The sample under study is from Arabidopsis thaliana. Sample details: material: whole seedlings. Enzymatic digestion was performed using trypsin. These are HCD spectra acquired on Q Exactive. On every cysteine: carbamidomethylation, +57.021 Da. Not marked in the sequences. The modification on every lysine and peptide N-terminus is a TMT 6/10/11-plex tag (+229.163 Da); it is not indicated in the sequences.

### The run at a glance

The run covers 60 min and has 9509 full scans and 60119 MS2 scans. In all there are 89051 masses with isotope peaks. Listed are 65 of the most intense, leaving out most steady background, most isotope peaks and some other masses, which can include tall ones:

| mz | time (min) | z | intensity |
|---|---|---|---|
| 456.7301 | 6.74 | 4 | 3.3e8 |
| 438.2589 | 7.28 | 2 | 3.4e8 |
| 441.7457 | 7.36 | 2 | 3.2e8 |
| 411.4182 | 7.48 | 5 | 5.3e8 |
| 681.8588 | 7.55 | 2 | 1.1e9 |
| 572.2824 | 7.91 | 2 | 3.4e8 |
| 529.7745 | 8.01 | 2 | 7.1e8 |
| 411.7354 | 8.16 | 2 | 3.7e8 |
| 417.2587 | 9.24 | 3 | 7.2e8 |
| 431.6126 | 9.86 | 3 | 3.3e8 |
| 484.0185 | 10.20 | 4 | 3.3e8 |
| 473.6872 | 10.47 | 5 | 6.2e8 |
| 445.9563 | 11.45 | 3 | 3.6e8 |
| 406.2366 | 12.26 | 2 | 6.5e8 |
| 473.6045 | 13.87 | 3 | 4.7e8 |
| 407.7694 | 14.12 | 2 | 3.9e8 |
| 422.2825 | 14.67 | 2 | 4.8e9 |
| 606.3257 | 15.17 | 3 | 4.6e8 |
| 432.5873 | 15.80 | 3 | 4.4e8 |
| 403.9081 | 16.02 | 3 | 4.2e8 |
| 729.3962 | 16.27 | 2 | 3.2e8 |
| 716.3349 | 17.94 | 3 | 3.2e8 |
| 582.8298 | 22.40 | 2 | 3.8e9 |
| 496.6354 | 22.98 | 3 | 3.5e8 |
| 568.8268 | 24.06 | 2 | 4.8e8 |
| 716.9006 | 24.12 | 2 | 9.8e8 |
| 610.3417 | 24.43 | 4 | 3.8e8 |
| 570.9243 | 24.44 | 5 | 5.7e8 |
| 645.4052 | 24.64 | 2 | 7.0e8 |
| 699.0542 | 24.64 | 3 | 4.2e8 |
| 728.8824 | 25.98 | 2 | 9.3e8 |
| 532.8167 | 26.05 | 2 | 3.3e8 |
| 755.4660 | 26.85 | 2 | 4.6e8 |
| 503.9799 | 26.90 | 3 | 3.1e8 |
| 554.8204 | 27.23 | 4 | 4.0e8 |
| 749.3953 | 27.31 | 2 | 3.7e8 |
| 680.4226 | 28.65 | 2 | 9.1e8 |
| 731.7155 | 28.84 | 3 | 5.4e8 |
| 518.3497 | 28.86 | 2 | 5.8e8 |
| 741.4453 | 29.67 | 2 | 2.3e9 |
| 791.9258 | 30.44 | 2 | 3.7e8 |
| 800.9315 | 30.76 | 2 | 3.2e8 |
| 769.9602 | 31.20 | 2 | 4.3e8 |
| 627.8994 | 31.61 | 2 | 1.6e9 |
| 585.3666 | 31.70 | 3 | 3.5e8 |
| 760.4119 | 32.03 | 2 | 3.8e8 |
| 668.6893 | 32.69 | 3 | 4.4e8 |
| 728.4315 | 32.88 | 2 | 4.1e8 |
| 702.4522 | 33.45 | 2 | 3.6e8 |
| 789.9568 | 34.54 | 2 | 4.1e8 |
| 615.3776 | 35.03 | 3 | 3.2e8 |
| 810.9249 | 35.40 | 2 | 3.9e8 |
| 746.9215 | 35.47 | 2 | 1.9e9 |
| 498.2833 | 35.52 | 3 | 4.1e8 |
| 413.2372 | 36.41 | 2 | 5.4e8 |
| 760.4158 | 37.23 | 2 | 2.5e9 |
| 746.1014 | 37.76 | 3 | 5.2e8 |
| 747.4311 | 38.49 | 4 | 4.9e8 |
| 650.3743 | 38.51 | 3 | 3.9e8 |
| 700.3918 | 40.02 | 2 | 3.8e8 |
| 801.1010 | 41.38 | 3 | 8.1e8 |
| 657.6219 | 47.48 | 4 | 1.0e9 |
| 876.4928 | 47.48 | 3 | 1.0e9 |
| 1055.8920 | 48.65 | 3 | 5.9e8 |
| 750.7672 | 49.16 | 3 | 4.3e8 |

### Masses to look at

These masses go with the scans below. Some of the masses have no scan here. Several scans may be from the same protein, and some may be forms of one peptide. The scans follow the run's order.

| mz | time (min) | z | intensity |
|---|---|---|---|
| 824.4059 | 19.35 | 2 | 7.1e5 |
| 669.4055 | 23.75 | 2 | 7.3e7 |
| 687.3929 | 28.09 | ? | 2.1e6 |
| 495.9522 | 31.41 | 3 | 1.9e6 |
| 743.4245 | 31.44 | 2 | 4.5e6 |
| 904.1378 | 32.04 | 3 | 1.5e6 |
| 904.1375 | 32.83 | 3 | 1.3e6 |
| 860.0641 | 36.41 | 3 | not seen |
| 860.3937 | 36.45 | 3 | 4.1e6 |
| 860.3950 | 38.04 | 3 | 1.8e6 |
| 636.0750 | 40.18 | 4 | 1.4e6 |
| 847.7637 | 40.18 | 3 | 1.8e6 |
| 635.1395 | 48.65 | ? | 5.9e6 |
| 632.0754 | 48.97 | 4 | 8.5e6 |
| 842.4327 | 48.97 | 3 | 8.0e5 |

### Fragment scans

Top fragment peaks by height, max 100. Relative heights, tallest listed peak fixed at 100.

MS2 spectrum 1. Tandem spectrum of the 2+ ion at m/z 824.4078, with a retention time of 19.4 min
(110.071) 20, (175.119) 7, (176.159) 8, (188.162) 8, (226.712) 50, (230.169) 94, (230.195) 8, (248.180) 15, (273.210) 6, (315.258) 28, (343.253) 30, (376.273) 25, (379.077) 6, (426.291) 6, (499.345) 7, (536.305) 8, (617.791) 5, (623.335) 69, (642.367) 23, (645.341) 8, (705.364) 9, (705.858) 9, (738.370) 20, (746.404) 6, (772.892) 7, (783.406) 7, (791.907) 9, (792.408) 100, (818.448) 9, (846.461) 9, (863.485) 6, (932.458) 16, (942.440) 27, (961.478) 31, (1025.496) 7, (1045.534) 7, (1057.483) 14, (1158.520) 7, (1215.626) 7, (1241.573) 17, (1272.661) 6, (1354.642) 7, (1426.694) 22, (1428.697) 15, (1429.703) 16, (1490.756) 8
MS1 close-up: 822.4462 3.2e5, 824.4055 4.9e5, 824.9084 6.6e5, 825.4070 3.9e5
Top hit: LM(ox)TDGFN(deam)SCK, confident, 99%
Labelled peaks: 376.273: y1, 536.305: y2, 623.335: y3, 738.370: y4, 942.440: y6, 1057.483: y7, 1158.520: y8, 343.253: b1, 1025.496: b7, 1241.573: y9-CH4SO, 426.291: b2-CH4SO, 642.367: b4-CH4SO, 846.461: b6-CH4SO, 961.478: b7-CH4SO, 315.258: a1, 792.408: precursor-CH4SO++, 230.169: cleaved tag

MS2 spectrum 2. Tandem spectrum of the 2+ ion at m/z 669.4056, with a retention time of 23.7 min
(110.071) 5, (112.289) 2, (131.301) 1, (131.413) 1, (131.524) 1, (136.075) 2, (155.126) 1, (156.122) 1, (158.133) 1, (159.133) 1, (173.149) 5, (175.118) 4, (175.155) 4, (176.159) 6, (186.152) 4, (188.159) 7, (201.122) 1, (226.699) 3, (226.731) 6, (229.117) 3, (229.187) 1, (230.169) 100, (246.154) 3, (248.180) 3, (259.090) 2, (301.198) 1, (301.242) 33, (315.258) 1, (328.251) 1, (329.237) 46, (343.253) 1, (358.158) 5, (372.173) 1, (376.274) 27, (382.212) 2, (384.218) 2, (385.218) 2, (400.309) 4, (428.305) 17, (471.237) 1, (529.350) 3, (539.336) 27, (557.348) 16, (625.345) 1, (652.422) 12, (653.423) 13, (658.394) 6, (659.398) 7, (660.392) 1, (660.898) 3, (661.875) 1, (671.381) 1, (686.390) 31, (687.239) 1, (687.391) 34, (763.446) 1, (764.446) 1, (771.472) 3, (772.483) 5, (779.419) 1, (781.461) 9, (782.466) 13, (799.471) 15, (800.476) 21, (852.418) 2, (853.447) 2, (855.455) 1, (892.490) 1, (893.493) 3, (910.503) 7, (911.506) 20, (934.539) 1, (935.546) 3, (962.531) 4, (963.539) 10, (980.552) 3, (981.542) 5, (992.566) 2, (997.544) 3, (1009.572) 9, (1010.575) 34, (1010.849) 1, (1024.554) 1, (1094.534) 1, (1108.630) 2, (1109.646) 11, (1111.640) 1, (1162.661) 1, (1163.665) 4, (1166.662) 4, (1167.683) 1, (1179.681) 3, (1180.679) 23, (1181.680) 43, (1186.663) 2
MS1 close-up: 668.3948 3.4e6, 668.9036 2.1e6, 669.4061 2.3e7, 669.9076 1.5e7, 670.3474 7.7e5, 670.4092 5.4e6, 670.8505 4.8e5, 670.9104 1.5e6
Top hit: VVEEIYK, leaning, 80%; VVEELYK, doubtful, 20%
These differ only by I and L, which have the same mass.
Labelled peaks under the best match: 376.274: y1, 539.336: y2, 652.422: y3, 781.461: y4, 910.503: y5, 1009.572: y6, 329.237: b1, 428.305: b2, 557.348: b3, 686.390: b4, 799.471: b5, 962.531: b6, 763.446: y4-H2O, 892.490: y5-H2O, 301.242: a1, 400.309: a2, 529.350: a3, 658.394: a4, 771.472: a5, 934.539: a6, 660.392: precursor-H2O++, 358.158: int(VEE), 372.173: int(EEI), 471.237: int(VEEI), 136.075: immonium Y, 230.169: cleaved tag

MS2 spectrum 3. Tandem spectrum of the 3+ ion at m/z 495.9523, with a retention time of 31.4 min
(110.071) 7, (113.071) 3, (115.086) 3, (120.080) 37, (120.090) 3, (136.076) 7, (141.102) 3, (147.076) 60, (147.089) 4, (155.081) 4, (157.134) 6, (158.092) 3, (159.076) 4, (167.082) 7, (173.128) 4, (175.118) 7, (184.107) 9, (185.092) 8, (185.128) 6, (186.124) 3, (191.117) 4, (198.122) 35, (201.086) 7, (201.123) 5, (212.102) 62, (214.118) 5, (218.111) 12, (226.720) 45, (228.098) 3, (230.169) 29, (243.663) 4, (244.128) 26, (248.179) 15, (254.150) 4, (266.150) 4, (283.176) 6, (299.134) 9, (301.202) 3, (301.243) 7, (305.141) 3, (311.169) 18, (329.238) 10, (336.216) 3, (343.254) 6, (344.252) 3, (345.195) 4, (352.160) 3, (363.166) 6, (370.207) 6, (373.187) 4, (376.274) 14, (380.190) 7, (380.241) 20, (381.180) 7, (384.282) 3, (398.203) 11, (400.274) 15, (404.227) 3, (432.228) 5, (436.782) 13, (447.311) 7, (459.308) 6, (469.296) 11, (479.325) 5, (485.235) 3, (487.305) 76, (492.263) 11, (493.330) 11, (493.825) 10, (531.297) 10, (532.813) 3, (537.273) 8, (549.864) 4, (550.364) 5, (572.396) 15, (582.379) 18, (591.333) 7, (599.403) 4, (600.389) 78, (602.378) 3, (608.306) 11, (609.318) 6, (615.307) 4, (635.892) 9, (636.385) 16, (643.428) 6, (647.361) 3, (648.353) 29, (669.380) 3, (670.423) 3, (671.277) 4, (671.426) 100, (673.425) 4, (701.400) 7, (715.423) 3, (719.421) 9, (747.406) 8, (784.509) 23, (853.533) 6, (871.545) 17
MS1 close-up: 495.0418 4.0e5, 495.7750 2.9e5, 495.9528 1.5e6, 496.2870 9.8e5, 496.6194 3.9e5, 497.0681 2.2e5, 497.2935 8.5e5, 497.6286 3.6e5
Top hit: VASIALSPNVSAQ, confident, 99%
Labelled peaks: 147.076: y1, 218.111: y2, 305.141: y3, 615.307: y6, 329.238: b1, 400.274: b2, 487.305: b3, 600.389: b4, 671.426: b5, 784.509: b6, 871.545: b7, 201.086: y2-NH3, 469.296: b3-H2O, 582.379: b4-H2O, 853.533: b7-H2O, 301.243: a1, 459.308: a3, 572.396: a4, 643.428: a5, 299.134: int(SPN), 311.169: int(PNV), 398.203: int(SPNV), 230.169: cleaved tag

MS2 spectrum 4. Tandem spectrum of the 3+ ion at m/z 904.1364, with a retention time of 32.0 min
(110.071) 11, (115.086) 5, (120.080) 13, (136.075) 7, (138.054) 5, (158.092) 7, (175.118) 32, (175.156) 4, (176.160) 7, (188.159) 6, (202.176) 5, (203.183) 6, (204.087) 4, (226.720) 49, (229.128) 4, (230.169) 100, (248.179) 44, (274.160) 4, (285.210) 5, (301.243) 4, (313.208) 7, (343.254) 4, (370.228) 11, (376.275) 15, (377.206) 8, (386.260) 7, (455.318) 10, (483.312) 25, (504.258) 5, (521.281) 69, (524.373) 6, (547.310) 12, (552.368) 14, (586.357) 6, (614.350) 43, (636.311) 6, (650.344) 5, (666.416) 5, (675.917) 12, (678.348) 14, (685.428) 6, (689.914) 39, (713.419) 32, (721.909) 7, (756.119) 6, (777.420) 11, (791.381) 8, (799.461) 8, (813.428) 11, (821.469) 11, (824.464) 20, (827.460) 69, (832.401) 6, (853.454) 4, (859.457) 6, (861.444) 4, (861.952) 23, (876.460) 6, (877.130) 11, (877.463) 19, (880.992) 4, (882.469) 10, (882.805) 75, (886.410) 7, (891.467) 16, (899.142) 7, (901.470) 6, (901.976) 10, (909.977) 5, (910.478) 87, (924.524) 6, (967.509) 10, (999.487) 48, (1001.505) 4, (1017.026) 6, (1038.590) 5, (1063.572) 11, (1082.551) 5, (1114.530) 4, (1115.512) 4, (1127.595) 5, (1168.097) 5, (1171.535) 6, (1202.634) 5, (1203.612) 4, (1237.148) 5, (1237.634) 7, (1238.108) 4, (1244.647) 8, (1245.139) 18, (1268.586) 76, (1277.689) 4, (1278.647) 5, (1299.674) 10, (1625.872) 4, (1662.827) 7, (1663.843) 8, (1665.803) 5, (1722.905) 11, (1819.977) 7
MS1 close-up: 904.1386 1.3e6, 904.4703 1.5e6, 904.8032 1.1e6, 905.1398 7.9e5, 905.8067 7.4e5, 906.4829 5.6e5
Top hit: M(ox)GLMVNPPKPGDISYDQFAR, confident, 99%
Labelled peaks: 175.118: y1, 521.281: y4, 636.311: y5, 886.410: y7, 999.487: y8, 1114.530: y9, 1171.535: y10, 1268.586: y11, 1625.872: y12, 813.428: y12++, 1722.905: y13, 861.952: y13++, 1819.977: y14, 910.478: y14++, 967.509: y15++, 1017.026: y16++, 1082.551: y17++, 377.206: b1, 547.310: b3, 678.348: b4, 777.420: b5, 891.467: b6, 721.909: b9++, 158.092: y1-NH3, 229.128: y2-NH3, 504.258: y4-NH3, 853.454: y13-NH3++, 901.470: y14-H2O++, 901.976: y14-NH3++, 370.228: b2-CH4SO, 483.312: b3-CH4SO, 614.350: b4-CH4SO, 713.419: b5-CH4SO, 827.460: b6-CH4SO, 924.524: b7-CH4SO, 882.805: precursor-CH4SO+++, 552.368: int(PPK), 666.416: int(NPPK), 821.469: int(PPKPGD), 120.080: immonium F, 136.075: immonium Y, 230.169: cleaved tag

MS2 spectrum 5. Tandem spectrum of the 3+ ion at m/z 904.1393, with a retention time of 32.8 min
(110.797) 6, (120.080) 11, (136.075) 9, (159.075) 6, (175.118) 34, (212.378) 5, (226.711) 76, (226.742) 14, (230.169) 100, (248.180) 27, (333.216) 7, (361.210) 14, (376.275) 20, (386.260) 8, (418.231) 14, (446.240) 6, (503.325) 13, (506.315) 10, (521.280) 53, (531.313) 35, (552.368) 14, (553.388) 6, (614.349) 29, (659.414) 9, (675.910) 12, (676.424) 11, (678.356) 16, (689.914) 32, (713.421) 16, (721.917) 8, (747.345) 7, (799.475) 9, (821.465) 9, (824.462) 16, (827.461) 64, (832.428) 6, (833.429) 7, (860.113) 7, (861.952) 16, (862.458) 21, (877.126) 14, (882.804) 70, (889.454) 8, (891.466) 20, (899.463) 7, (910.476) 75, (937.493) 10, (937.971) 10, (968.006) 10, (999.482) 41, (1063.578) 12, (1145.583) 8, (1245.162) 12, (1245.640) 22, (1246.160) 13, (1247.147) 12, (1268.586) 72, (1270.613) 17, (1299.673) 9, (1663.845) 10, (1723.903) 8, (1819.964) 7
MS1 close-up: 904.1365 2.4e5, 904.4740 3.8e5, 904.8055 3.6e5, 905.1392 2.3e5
Same precursor as scan 4. A modification may sit on another residue here, which would move the fragments between the two sites. Recurring here: scan 4's b9++, y1, y4, y8, y11, y13++, y14 and y14++.
Top hit: MGLM(ox)VNPPKPGDISYDQFAR, confident, 99%
Labelled peaks: 175.118: y1, 521.280: y4, 999.482: y8, 1268.586: y11, 861.952: y13++, 1819.964: y14, 910.476: y14++, 361.210: b1, 418.231: b2, 531.313: b3, 678.356: b4, 891.466: b6, 721.917: b9++, 614.349: b4-CH4SO, 713.421: b5-CH4SO, 827.461: b6-CH4SO, 333.216: a1, 503.325: a3, 882.804: precursor-CH4SO+++, 552.368: int(PPK), 821.465: int(PPKPGD), 120.080: immonium F, 136.075: immonium Y, 230.169: cleaved tag, 862.458: y13++ 13C

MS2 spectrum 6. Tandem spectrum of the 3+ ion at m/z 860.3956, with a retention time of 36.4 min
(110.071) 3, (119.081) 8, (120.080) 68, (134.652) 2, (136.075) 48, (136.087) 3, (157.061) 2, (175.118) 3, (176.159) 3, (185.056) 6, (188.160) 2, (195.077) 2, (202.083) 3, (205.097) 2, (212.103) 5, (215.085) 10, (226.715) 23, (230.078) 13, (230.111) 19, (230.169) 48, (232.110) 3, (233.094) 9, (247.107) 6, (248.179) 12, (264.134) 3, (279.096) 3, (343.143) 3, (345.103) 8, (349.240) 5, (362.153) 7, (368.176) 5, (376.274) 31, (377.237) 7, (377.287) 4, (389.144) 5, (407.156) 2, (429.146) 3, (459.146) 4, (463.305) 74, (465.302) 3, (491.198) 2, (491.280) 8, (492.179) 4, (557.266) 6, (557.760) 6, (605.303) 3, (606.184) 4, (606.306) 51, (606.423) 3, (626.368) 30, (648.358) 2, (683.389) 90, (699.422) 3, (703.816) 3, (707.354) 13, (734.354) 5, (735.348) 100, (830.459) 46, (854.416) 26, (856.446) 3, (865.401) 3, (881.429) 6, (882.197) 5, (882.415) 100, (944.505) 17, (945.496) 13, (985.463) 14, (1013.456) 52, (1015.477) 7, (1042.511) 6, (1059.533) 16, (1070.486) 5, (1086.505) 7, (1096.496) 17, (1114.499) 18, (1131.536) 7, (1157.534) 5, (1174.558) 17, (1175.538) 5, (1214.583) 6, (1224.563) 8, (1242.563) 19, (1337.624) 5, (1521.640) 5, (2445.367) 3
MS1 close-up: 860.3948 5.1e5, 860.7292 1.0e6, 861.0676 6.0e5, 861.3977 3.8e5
Top hit: FNDEFMTQYDNN(deam)FGYSK, leaning, 75%; FNDEFMTQYDN(deam)NFGYSK, doubtful, 25%
The site of the modification is ambiguous.
Labelled peaks under the best match: 376.274: y1, 463.305: y2, 626.368: y3, 683.389: y4, 830.459: y5, 1059.533: y7, 1174.558: y8, 1337.624: y9, 377.237: b1, 491.280: b2, 606.306: b3, 735.348: b4, 882.415: b5, 1013.456: b6, 1114.499: b7, 1242.563: b8, 1157.534: y8-NH3, 1096.496: b7-H2O, 349.240: a1, 707.354: a4, 854.416: a5, 985.463: a6, 1086.505: a7, 202.083: int(ND-CO), 205.097: int(FG), 212.103: int(TQ-H2O), 215.085: int(MT-H2O), 230.078: int(ND), 230.111: int(TQ), 233.094: int(MT), 279.096: int(YD), 345.103: int(DNN(deam)), 407.156: int(QYD), 120.080: immonium F, 136.075: immonium Y, 230.169: cleaved tag

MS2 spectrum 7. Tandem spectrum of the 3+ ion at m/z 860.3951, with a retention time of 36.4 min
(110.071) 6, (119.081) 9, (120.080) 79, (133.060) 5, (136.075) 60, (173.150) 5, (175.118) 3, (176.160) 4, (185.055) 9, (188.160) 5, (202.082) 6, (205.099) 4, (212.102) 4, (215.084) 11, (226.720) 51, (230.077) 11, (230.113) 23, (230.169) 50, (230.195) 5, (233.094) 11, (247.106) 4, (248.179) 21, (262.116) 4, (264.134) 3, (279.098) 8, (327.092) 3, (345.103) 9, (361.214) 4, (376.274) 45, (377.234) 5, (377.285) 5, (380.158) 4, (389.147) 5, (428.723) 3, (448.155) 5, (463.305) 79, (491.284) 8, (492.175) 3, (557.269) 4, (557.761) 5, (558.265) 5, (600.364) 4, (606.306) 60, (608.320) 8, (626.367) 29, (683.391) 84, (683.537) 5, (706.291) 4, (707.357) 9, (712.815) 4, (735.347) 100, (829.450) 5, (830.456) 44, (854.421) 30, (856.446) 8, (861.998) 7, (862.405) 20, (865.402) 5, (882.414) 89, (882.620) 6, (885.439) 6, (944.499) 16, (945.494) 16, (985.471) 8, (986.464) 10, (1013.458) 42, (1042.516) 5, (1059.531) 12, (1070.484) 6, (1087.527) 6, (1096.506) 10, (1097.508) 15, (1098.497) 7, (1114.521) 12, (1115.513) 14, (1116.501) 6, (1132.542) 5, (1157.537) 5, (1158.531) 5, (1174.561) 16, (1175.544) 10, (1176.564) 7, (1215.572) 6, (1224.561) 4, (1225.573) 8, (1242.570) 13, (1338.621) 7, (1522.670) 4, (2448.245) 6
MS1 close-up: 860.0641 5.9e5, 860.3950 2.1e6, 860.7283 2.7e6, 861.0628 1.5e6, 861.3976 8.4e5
Top hit: FNDEFMTQYDNN(deam)FGYSK, leaning, 75%; FNDEFMTQYDN(deam)NFGYSK, doubtful, 25%
The site of the modification is ambiguous.
Labelled peaks under the best match: 376.274: y1, 463.305: y2, 626.367: y3, 683.391: y4, 830.456: y5, 945.494: y6, 1059.531: y7, 1174.561: y8, 377.234: b1, 491.284: b2, 606.306: b3, 735.347: b4, 882.414: b5, 1013.458: b6, 1114.521: b7, 1242.570: b8, 1042.516: y7-NH3, 1157.537: y8-NH3, 865.402: b5-NH3, 1096.506: b7-H2O, 1224.561: b8-H2O, 707.357: a4, 854.421: a5, 985.471: a6, 202.082: int(ND-CO), 205.099: int(FG), 212.102: int(TQ-H2O), 215.084: int(MT-H2O), 230.077: int(ND), 230.113: int(TQ), 233.094: int(MT), 279.098: int(YD), 345.103: int(DNN(deam)), 380.158: int(FMT), 492.175: int(DNN(deam)F), 120.080: immonium F, 136.075: immonium Y, 230.169: cleaved tag, 986.464: a6 13C, 1115.513: b7 13C, 1116.501: b7 13C2, 1158.531: y8-NH3 13C, 1175.544: y8 13C, 1176.564: y8 13C2

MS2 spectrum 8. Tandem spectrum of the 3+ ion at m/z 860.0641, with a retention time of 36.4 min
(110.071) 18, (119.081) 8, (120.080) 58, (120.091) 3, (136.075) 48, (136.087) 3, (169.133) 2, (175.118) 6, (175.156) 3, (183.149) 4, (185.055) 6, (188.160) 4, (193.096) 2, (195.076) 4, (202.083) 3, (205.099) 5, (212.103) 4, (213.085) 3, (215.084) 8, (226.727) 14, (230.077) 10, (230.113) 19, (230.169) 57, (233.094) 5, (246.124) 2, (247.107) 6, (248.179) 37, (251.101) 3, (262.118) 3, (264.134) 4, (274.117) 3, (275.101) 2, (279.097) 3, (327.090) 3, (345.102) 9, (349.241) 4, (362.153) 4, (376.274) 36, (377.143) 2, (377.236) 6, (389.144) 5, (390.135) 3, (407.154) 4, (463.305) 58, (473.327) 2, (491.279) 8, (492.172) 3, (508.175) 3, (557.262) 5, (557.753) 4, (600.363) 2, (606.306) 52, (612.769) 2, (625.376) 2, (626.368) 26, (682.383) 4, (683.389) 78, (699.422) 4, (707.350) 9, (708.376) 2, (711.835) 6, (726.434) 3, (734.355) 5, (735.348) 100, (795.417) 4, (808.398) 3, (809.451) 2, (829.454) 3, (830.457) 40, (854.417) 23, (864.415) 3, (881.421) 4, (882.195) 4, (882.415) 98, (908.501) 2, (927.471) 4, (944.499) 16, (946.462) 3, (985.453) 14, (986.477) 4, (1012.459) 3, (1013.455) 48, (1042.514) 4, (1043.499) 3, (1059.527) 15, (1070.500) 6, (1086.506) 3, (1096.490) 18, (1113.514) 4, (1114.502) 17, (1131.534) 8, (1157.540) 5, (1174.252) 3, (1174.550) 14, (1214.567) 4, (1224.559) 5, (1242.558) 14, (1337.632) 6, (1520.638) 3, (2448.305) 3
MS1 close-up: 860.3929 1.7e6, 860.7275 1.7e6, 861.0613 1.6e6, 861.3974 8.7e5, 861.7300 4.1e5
Top hit: FNDEFMTQYDNNFGYSK, confident, 99%
Labelled peaks: 376.274: y1, 463.305: y2, 626.368: y3, 683.389: y4, 830.457: y5, 944.499: y6, 377.236: b1, 491.279: b2, 606.306: b3, 735.348: b4, 882.415: b5, 1013.455: b6, 1114.502: b7, 1242.558: b8, 1520.638: b10, 927.471: y6-NH3, 1096.490: b7-H2O, 1224.559: b8-H2O, 349.241: a1, 707.350: a4, 854.417: a5, 985.453: a6, 1086.506: a7, 1214.567: a8, 202.083: int(ND-CO), 205.099: int(FG), 212.103: int(TQ-H2O), 215.084: int(MT-H2O), 230.077: int(ND), 230.113: int(TQ), 233.094: int(MT), 251.101: int(YS), 262.118: int(NF), 279.097: int(YD), 407.154: int(QYD), 120.080: immonium F, 136.075: immonium Y, 230.169: cleaved tag

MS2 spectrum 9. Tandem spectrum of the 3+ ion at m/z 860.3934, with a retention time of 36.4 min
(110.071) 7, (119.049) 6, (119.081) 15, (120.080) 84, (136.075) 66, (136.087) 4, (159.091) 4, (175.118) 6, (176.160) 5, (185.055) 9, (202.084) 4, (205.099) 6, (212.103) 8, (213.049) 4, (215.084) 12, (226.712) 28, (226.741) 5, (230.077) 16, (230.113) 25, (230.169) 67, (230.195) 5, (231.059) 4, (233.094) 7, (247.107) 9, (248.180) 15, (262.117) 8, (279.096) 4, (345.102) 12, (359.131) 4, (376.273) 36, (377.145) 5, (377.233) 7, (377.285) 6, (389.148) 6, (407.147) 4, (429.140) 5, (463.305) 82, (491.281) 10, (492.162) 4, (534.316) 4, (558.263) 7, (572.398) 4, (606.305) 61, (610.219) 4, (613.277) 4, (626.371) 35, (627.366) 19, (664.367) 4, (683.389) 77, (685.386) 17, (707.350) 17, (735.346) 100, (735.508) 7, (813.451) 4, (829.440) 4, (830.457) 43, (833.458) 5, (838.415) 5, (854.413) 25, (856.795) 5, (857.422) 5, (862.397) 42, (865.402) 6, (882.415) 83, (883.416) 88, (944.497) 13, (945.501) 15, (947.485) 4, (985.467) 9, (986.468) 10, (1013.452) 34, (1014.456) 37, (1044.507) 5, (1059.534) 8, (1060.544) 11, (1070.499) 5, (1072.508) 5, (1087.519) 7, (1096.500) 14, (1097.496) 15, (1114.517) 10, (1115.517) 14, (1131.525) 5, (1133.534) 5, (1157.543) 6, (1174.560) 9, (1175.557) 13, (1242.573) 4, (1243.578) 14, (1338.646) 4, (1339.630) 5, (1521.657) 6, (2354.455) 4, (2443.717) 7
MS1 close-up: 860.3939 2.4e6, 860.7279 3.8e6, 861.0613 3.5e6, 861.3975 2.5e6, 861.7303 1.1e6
Compared with scan 8, the neutral mass is about 0.99 Da heavier. Shared peaks include that scan's b6, b7, b8, y1, y2, y3, y4 and y5. Moved by the same mass: scan 8's y6 to 945.501.
Top hit: FNDEFMTQYDNN(deam)FGYSK, tentative, 60%; FNDEFMTQYDN(deam)NFGYSK, tentative, 40%
The site of the modification is ambiguous.
Labelled peaks under the best match: 376.273: y1, 463.305: y2, 626.371: y3, 683.389: y4, 830.457: y5, 945.501: y6, 1059.534: y7, 1174.560: y8, 377.233: b1, 491.281: b2, 606.305: b3, 735.346: b4, 882.415: b5, 1013.452: b6, 1114.517: b7, 1242.573: b8, 1157.543: y8-NH3, 865.402: b5-NH3, 1096.500: b7-H2O, 1097.496: b7-NH3, 707.350: a4, 854.413: a5, 985.467: a6, 202.084: int(ND-CO), 205.099: int(FG), 212.103: int(TQ-H2O), 215.084: int(MT-H2O), 230.077: int(ND), 230.113: int(TQ), 233.094: int(MT), 279.096: int(YD), 345.102: int(DNN(deam)), 377.145: int(NN(deam)F), 120.080: immonium F, 136.075: immonium Y, 230.169: cleaved tag, 627.366: y3 13C, 883.416: b5 13C, 986.468: a6 13C, 1014.456: b6 13C

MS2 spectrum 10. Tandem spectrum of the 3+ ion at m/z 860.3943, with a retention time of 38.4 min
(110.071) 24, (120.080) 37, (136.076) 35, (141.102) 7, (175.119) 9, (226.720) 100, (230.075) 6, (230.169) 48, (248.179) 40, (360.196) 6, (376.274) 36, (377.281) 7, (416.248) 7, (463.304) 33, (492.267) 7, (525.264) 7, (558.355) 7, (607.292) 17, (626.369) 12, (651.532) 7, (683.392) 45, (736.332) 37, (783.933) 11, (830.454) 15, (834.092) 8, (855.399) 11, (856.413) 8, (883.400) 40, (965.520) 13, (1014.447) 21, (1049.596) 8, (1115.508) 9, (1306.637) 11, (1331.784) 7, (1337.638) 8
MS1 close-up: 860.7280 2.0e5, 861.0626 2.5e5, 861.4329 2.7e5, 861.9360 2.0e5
Relative to scan 8, this peptide measures about 0.99 Da heavier. The peaks in common include scan 8's y1, y2, y3, y4 and y5. Shifted by that mass: that scan's b2 to 492.267, b3 to 607.292, b4 to 736.332, b5 to 883.400, b6 to 1014.447.
Top hit: FN(deam)DEFMTQYDNNFGYSK, confident, 98%
Labelled peaks: 376.274: y1, 463.304: y2, 626.369: y3, 683.392: y4, 830.454: y5, 492.267: b2, 607.292: b3, 736.332: b4, 883.400: b5, 1014.447: b6, 1115.508: b7, 855.399: a5, 230.075: int(DN), 120.080: immonium F, 136.076: immonium Y, 230.169: cleaved tag, 377.281: y1 13C, 856.413: a5 13C

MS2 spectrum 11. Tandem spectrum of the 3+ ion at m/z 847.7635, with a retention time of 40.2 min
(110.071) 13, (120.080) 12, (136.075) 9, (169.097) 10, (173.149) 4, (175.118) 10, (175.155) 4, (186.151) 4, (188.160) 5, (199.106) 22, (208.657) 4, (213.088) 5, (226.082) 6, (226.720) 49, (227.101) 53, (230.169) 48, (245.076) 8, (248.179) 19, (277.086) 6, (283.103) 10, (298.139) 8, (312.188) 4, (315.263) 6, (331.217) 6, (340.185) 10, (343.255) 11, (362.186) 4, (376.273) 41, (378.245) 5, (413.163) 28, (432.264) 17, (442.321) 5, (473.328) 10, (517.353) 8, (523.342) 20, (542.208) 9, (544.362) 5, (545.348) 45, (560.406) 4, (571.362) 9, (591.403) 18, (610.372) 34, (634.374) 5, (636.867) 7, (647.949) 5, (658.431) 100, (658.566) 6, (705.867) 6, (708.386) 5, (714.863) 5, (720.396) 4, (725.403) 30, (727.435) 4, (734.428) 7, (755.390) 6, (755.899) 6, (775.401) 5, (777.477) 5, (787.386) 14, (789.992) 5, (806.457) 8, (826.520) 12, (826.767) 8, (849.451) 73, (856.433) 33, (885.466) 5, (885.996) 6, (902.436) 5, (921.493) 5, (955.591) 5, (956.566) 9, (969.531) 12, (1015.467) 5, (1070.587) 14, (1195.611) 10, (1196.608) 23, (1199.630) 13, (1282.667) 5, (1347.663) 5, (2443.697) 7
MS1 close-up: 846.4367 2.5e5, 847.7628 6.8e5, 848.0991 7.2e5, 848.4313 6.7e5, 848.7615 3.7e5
Top hit: TTILPAEDEM(ox)PEIMDSFK, confident, 99%
Labelled peaks: 376.273: y1, 523.342: y2, 610.372: y3, 725.403: y4, 856.433: y5, 969.531: y6, 1195.611: y8, 331.217: b1, 432.264: b2, 545.348: b3, 658.431: b4, 826.520: b6, 1070.587: b8, 1199.630: b9, 1282.667: b10-CH4SO, 517.353: a3, 298.139: int(PAE), 340.185: int(PEI), 413.163: int(PAED), 542.208: int(PAEDE), 120.080: immonium F, 230.169: cleaved tag

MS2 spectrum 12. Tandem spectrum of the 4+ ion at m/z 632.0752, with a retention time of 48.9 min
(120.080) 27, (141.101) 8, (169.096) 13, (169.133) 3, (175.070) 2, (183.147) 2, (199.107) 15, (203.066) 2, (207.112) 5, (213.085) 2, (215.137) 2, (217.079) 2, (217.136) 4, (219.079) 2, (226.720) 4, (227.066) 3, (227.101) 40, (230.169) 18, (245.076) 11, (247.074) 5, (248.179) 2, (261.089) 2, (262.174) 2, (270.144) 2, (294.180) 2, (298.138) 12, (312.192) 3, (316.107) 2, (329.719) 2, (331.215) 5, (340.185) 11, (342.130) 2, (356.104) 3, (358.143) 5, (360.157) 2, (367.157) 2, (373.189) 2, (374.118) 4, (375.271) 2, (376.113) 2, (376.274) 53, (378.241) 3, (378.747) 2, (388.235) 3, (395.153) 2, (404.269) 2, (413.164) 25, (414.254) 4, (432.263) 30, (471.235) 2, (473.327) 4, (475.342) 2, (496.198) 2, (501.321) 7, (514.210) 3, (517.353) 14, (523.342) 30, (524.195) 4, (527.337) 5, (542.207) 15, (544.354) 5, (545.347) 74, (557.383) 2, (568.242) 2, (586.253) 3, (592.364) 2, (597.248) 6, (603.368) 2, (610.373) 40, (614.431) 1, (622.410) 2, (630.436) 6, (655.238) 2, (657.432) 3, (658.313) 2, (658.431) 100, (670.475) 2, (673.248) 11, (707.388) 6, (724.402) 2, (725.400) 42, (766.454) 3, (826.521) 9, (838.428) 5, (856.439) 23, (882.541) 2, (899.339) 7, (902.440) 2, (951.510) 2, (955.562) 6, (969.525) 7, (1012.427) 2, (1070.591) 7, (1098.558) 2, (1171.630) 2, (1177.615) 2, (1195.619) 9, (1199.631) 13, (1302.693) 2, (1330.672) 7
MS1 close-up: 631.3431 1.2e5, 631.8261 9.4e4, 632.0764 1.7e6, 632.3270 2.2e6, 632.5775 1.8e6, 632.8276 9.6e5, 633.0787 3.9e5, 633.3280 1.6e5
Against scan 11, this peptide measures about 16.00 Da lighter. The peaks in common include scan 11's b9, y1, y2, y3, y4, y5, y6 and y8.
Top hit: TTILPAEDEMPEIMDSFK, confident, 99%
Labelled peaks: 376.274: y1, 523.342: y2, 262.174: y2++, 610.373: y3, 725.400: y4, 856.439: y5, 969.525: y6, 1098.558: y7, 1195.619: y8, 331.215: b1, 432.263: b2, 545.347: b3, 658.431: b4, 826.521: b6, 955.562: b7, 1070.591: b8, 1199.631: b9, 1330.672: b10, 592.364: y3-H2O, 707.388: y4-H2O, 838.428: y5-H2O, 951.510: y6-H2O, 1177.615: y8-H2O, 414.254: b2-H2O, 527.337: b3-H2O, 404.269: a2, 517.353: a3, 630.436: a4, 1171.630: a9, 1302.693: a10, 141.101: int(PA-CO), 169.096: int(PA), 175.070: int(DS-CO), 199.107: int(PE-CO), 203.066: int(DS), 215.137: int(TI), 217.079: int(ED-CO), 219.079: int(MD-CO), 227.066: int(ED-H2O), 227.101: int(PE), 245.076: int(ED), 247.074: int(MD), 261.089: int(EM), 298.138: int(PAE), 316.107: int(AED), 340.185: int(PEI), 356.104: int(EDE-H2O), 358.143: int(EMP), 360.157: int(IMD), 374.118: int(EDE), 376.113: int(DEM), 413.164: int(PAED), 542.207: int(PAEDE), 586.253: int(PEIMD), 673.248: int(PAEDEM), 120.080: immonium F, 230.169: cleaved tag

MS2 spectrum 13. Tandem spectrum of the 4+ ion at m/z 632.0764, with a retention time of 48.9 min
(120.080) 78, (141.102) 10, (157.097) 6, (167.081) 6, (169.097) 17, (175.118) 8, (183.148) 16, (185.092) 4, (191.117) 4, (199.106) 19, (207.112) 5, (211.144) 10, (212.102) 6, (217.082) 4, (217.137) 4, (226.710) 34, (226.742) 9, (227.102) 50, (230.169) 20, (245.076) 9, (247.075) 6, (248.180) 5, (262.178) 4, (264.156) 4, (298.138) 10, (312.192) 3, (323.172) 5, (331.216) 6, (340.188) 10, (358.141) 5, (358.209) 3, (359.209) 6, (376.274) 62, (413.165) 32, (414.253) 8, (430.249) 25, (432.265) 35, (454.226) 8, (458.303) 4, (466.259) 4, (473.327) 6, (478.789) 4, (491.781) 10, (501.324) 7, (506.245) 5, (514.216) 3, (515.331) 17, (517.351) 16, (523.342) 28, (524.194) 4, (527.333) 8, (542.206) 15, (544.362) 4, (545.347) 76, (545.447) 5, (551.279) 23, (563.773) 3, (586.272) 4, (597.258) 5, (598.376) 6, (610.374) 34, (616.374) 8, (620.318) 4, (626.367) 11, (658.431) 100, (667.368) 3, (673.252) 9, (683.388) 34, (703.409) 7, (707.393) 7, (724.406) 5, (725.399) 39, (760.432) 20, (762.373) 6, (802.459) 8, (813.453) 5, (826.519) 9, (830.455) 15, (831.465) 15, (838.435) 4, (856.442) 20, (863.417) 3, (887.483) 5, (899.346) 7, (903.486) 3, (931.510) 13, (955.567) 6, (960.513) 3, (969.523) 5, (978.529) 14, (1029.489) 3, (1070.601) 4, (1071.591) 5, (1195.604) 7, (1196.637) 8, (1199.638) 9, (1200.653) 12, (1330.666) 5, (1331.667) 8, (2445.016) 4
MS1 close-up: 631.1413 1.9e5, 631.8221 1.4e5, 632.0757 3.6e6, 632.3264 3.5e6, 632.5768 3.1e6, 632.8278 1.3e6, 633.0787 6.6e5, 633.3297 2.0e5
The same precursor as scan 12 and at about the same time. The peaks in common include scan 12's y1, y2, y2++, y3, y4, y5, y6 and y8.
Top hit: TTILPAEDEMPEIMDSFK, confident, 99%
Labelled peaks: 376.274: y1, 523.342: y2, 262.178: y2++, 610.374: y3, 725.399: y4, 856.442: y5, 969.523: y6, 1195.604: y8, 331.216: b1, 432.265: b2, 545.347: b3, 658.431: b4, 826.519: b6, 955.567: b7, 1070.601: b8, 1199.638: b9, 1330.666: b10, 707.393: y4-H2O, 838.435: y5-H2O, 414.253: b2-H2O, 527.333: b3-H2O, 517.351: a3, 141.102: int(PA-CO), 169.097: int(PA), 183.148: int(LP-CO), 199.106: int(PE-CO), 211.144: int(LP), 217.082: int(ED-CO), 227.102: int(PE), 245.076: int(ED), 247.075: int(MD), 298.138: int(PAE), 340.188: int(PEI), 358.141: int(EMP), 413.165: int(PAED), 542.206: int(PAEDE), 673.252: int(PAEDEM), 120.080: immonium F, 230.169: cleaved tag, 1071.591: b8 13C, 1200.653: b9 13C, 1331.667: b10 13C

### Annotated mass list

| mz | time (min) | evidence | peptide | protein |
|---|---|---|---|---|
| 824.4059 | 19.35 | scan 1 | LM(ox)TDGFN(deam)SCK | GGAT1 |
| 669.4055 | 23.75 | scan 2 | VVEEIYK (I or L uncertain) | GGAT1 |
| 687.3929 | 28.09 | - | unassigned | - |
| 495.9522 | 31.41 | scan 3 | VASIALSPNVSAQ | GGAT1 (or a close relative) |
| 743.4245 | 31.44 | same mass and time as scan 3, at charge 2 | VASIALSPNVSAQ | GGAT1 (or a close relative) |
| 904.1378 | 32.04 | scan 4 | M(ox)GLMVNPPKPGDISYDQFAR | GGAT1 |
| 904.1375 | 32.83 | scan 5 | MGLM(ox)VNPPKPGDISYDQFAR | GGAT1 |
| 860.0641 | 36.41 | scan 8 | FNDEFMTQYDNNFGYSK | GGAT1 |
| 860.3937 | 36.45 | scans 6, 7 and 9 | FNDEFMTQYDNN(deam)FGYSK (site uncertain) | GGAT1 |
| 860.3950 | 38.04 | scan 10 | FN(deam)DEFMTQYDNNFGYSK | GGAT1 |
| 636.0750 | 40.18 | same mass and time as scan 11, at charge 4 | TTILPAEDEM(ox)PEIMDSFK | GGAT1 |
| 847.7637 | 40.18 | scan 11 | TTILPAEDEM(ox)PEIMDSFK | GGAT1 |
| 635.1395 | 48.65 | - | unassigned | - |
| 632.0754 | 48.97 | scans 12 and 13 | TTILPAEDEMPEIMDSFK | GGAT1 |
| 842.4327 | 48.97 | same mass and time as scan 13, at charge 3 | TTILPAEDEMPEIMDSFK | GGAT1 |

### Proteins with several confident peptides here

- Scans 1, 2, 3, 4, 5, 6, 7, 8, 9, 10, 11, 12 and 13: 6 peptides of Glutamate--glyoxylate aminotransferase 1 (GGAT1, Q9LR30). These scans cover residues 313-332, 335-354, 369-378, 445-462 and 464-480 of its 481 residues. 1 of the peptides could also come from a close relative.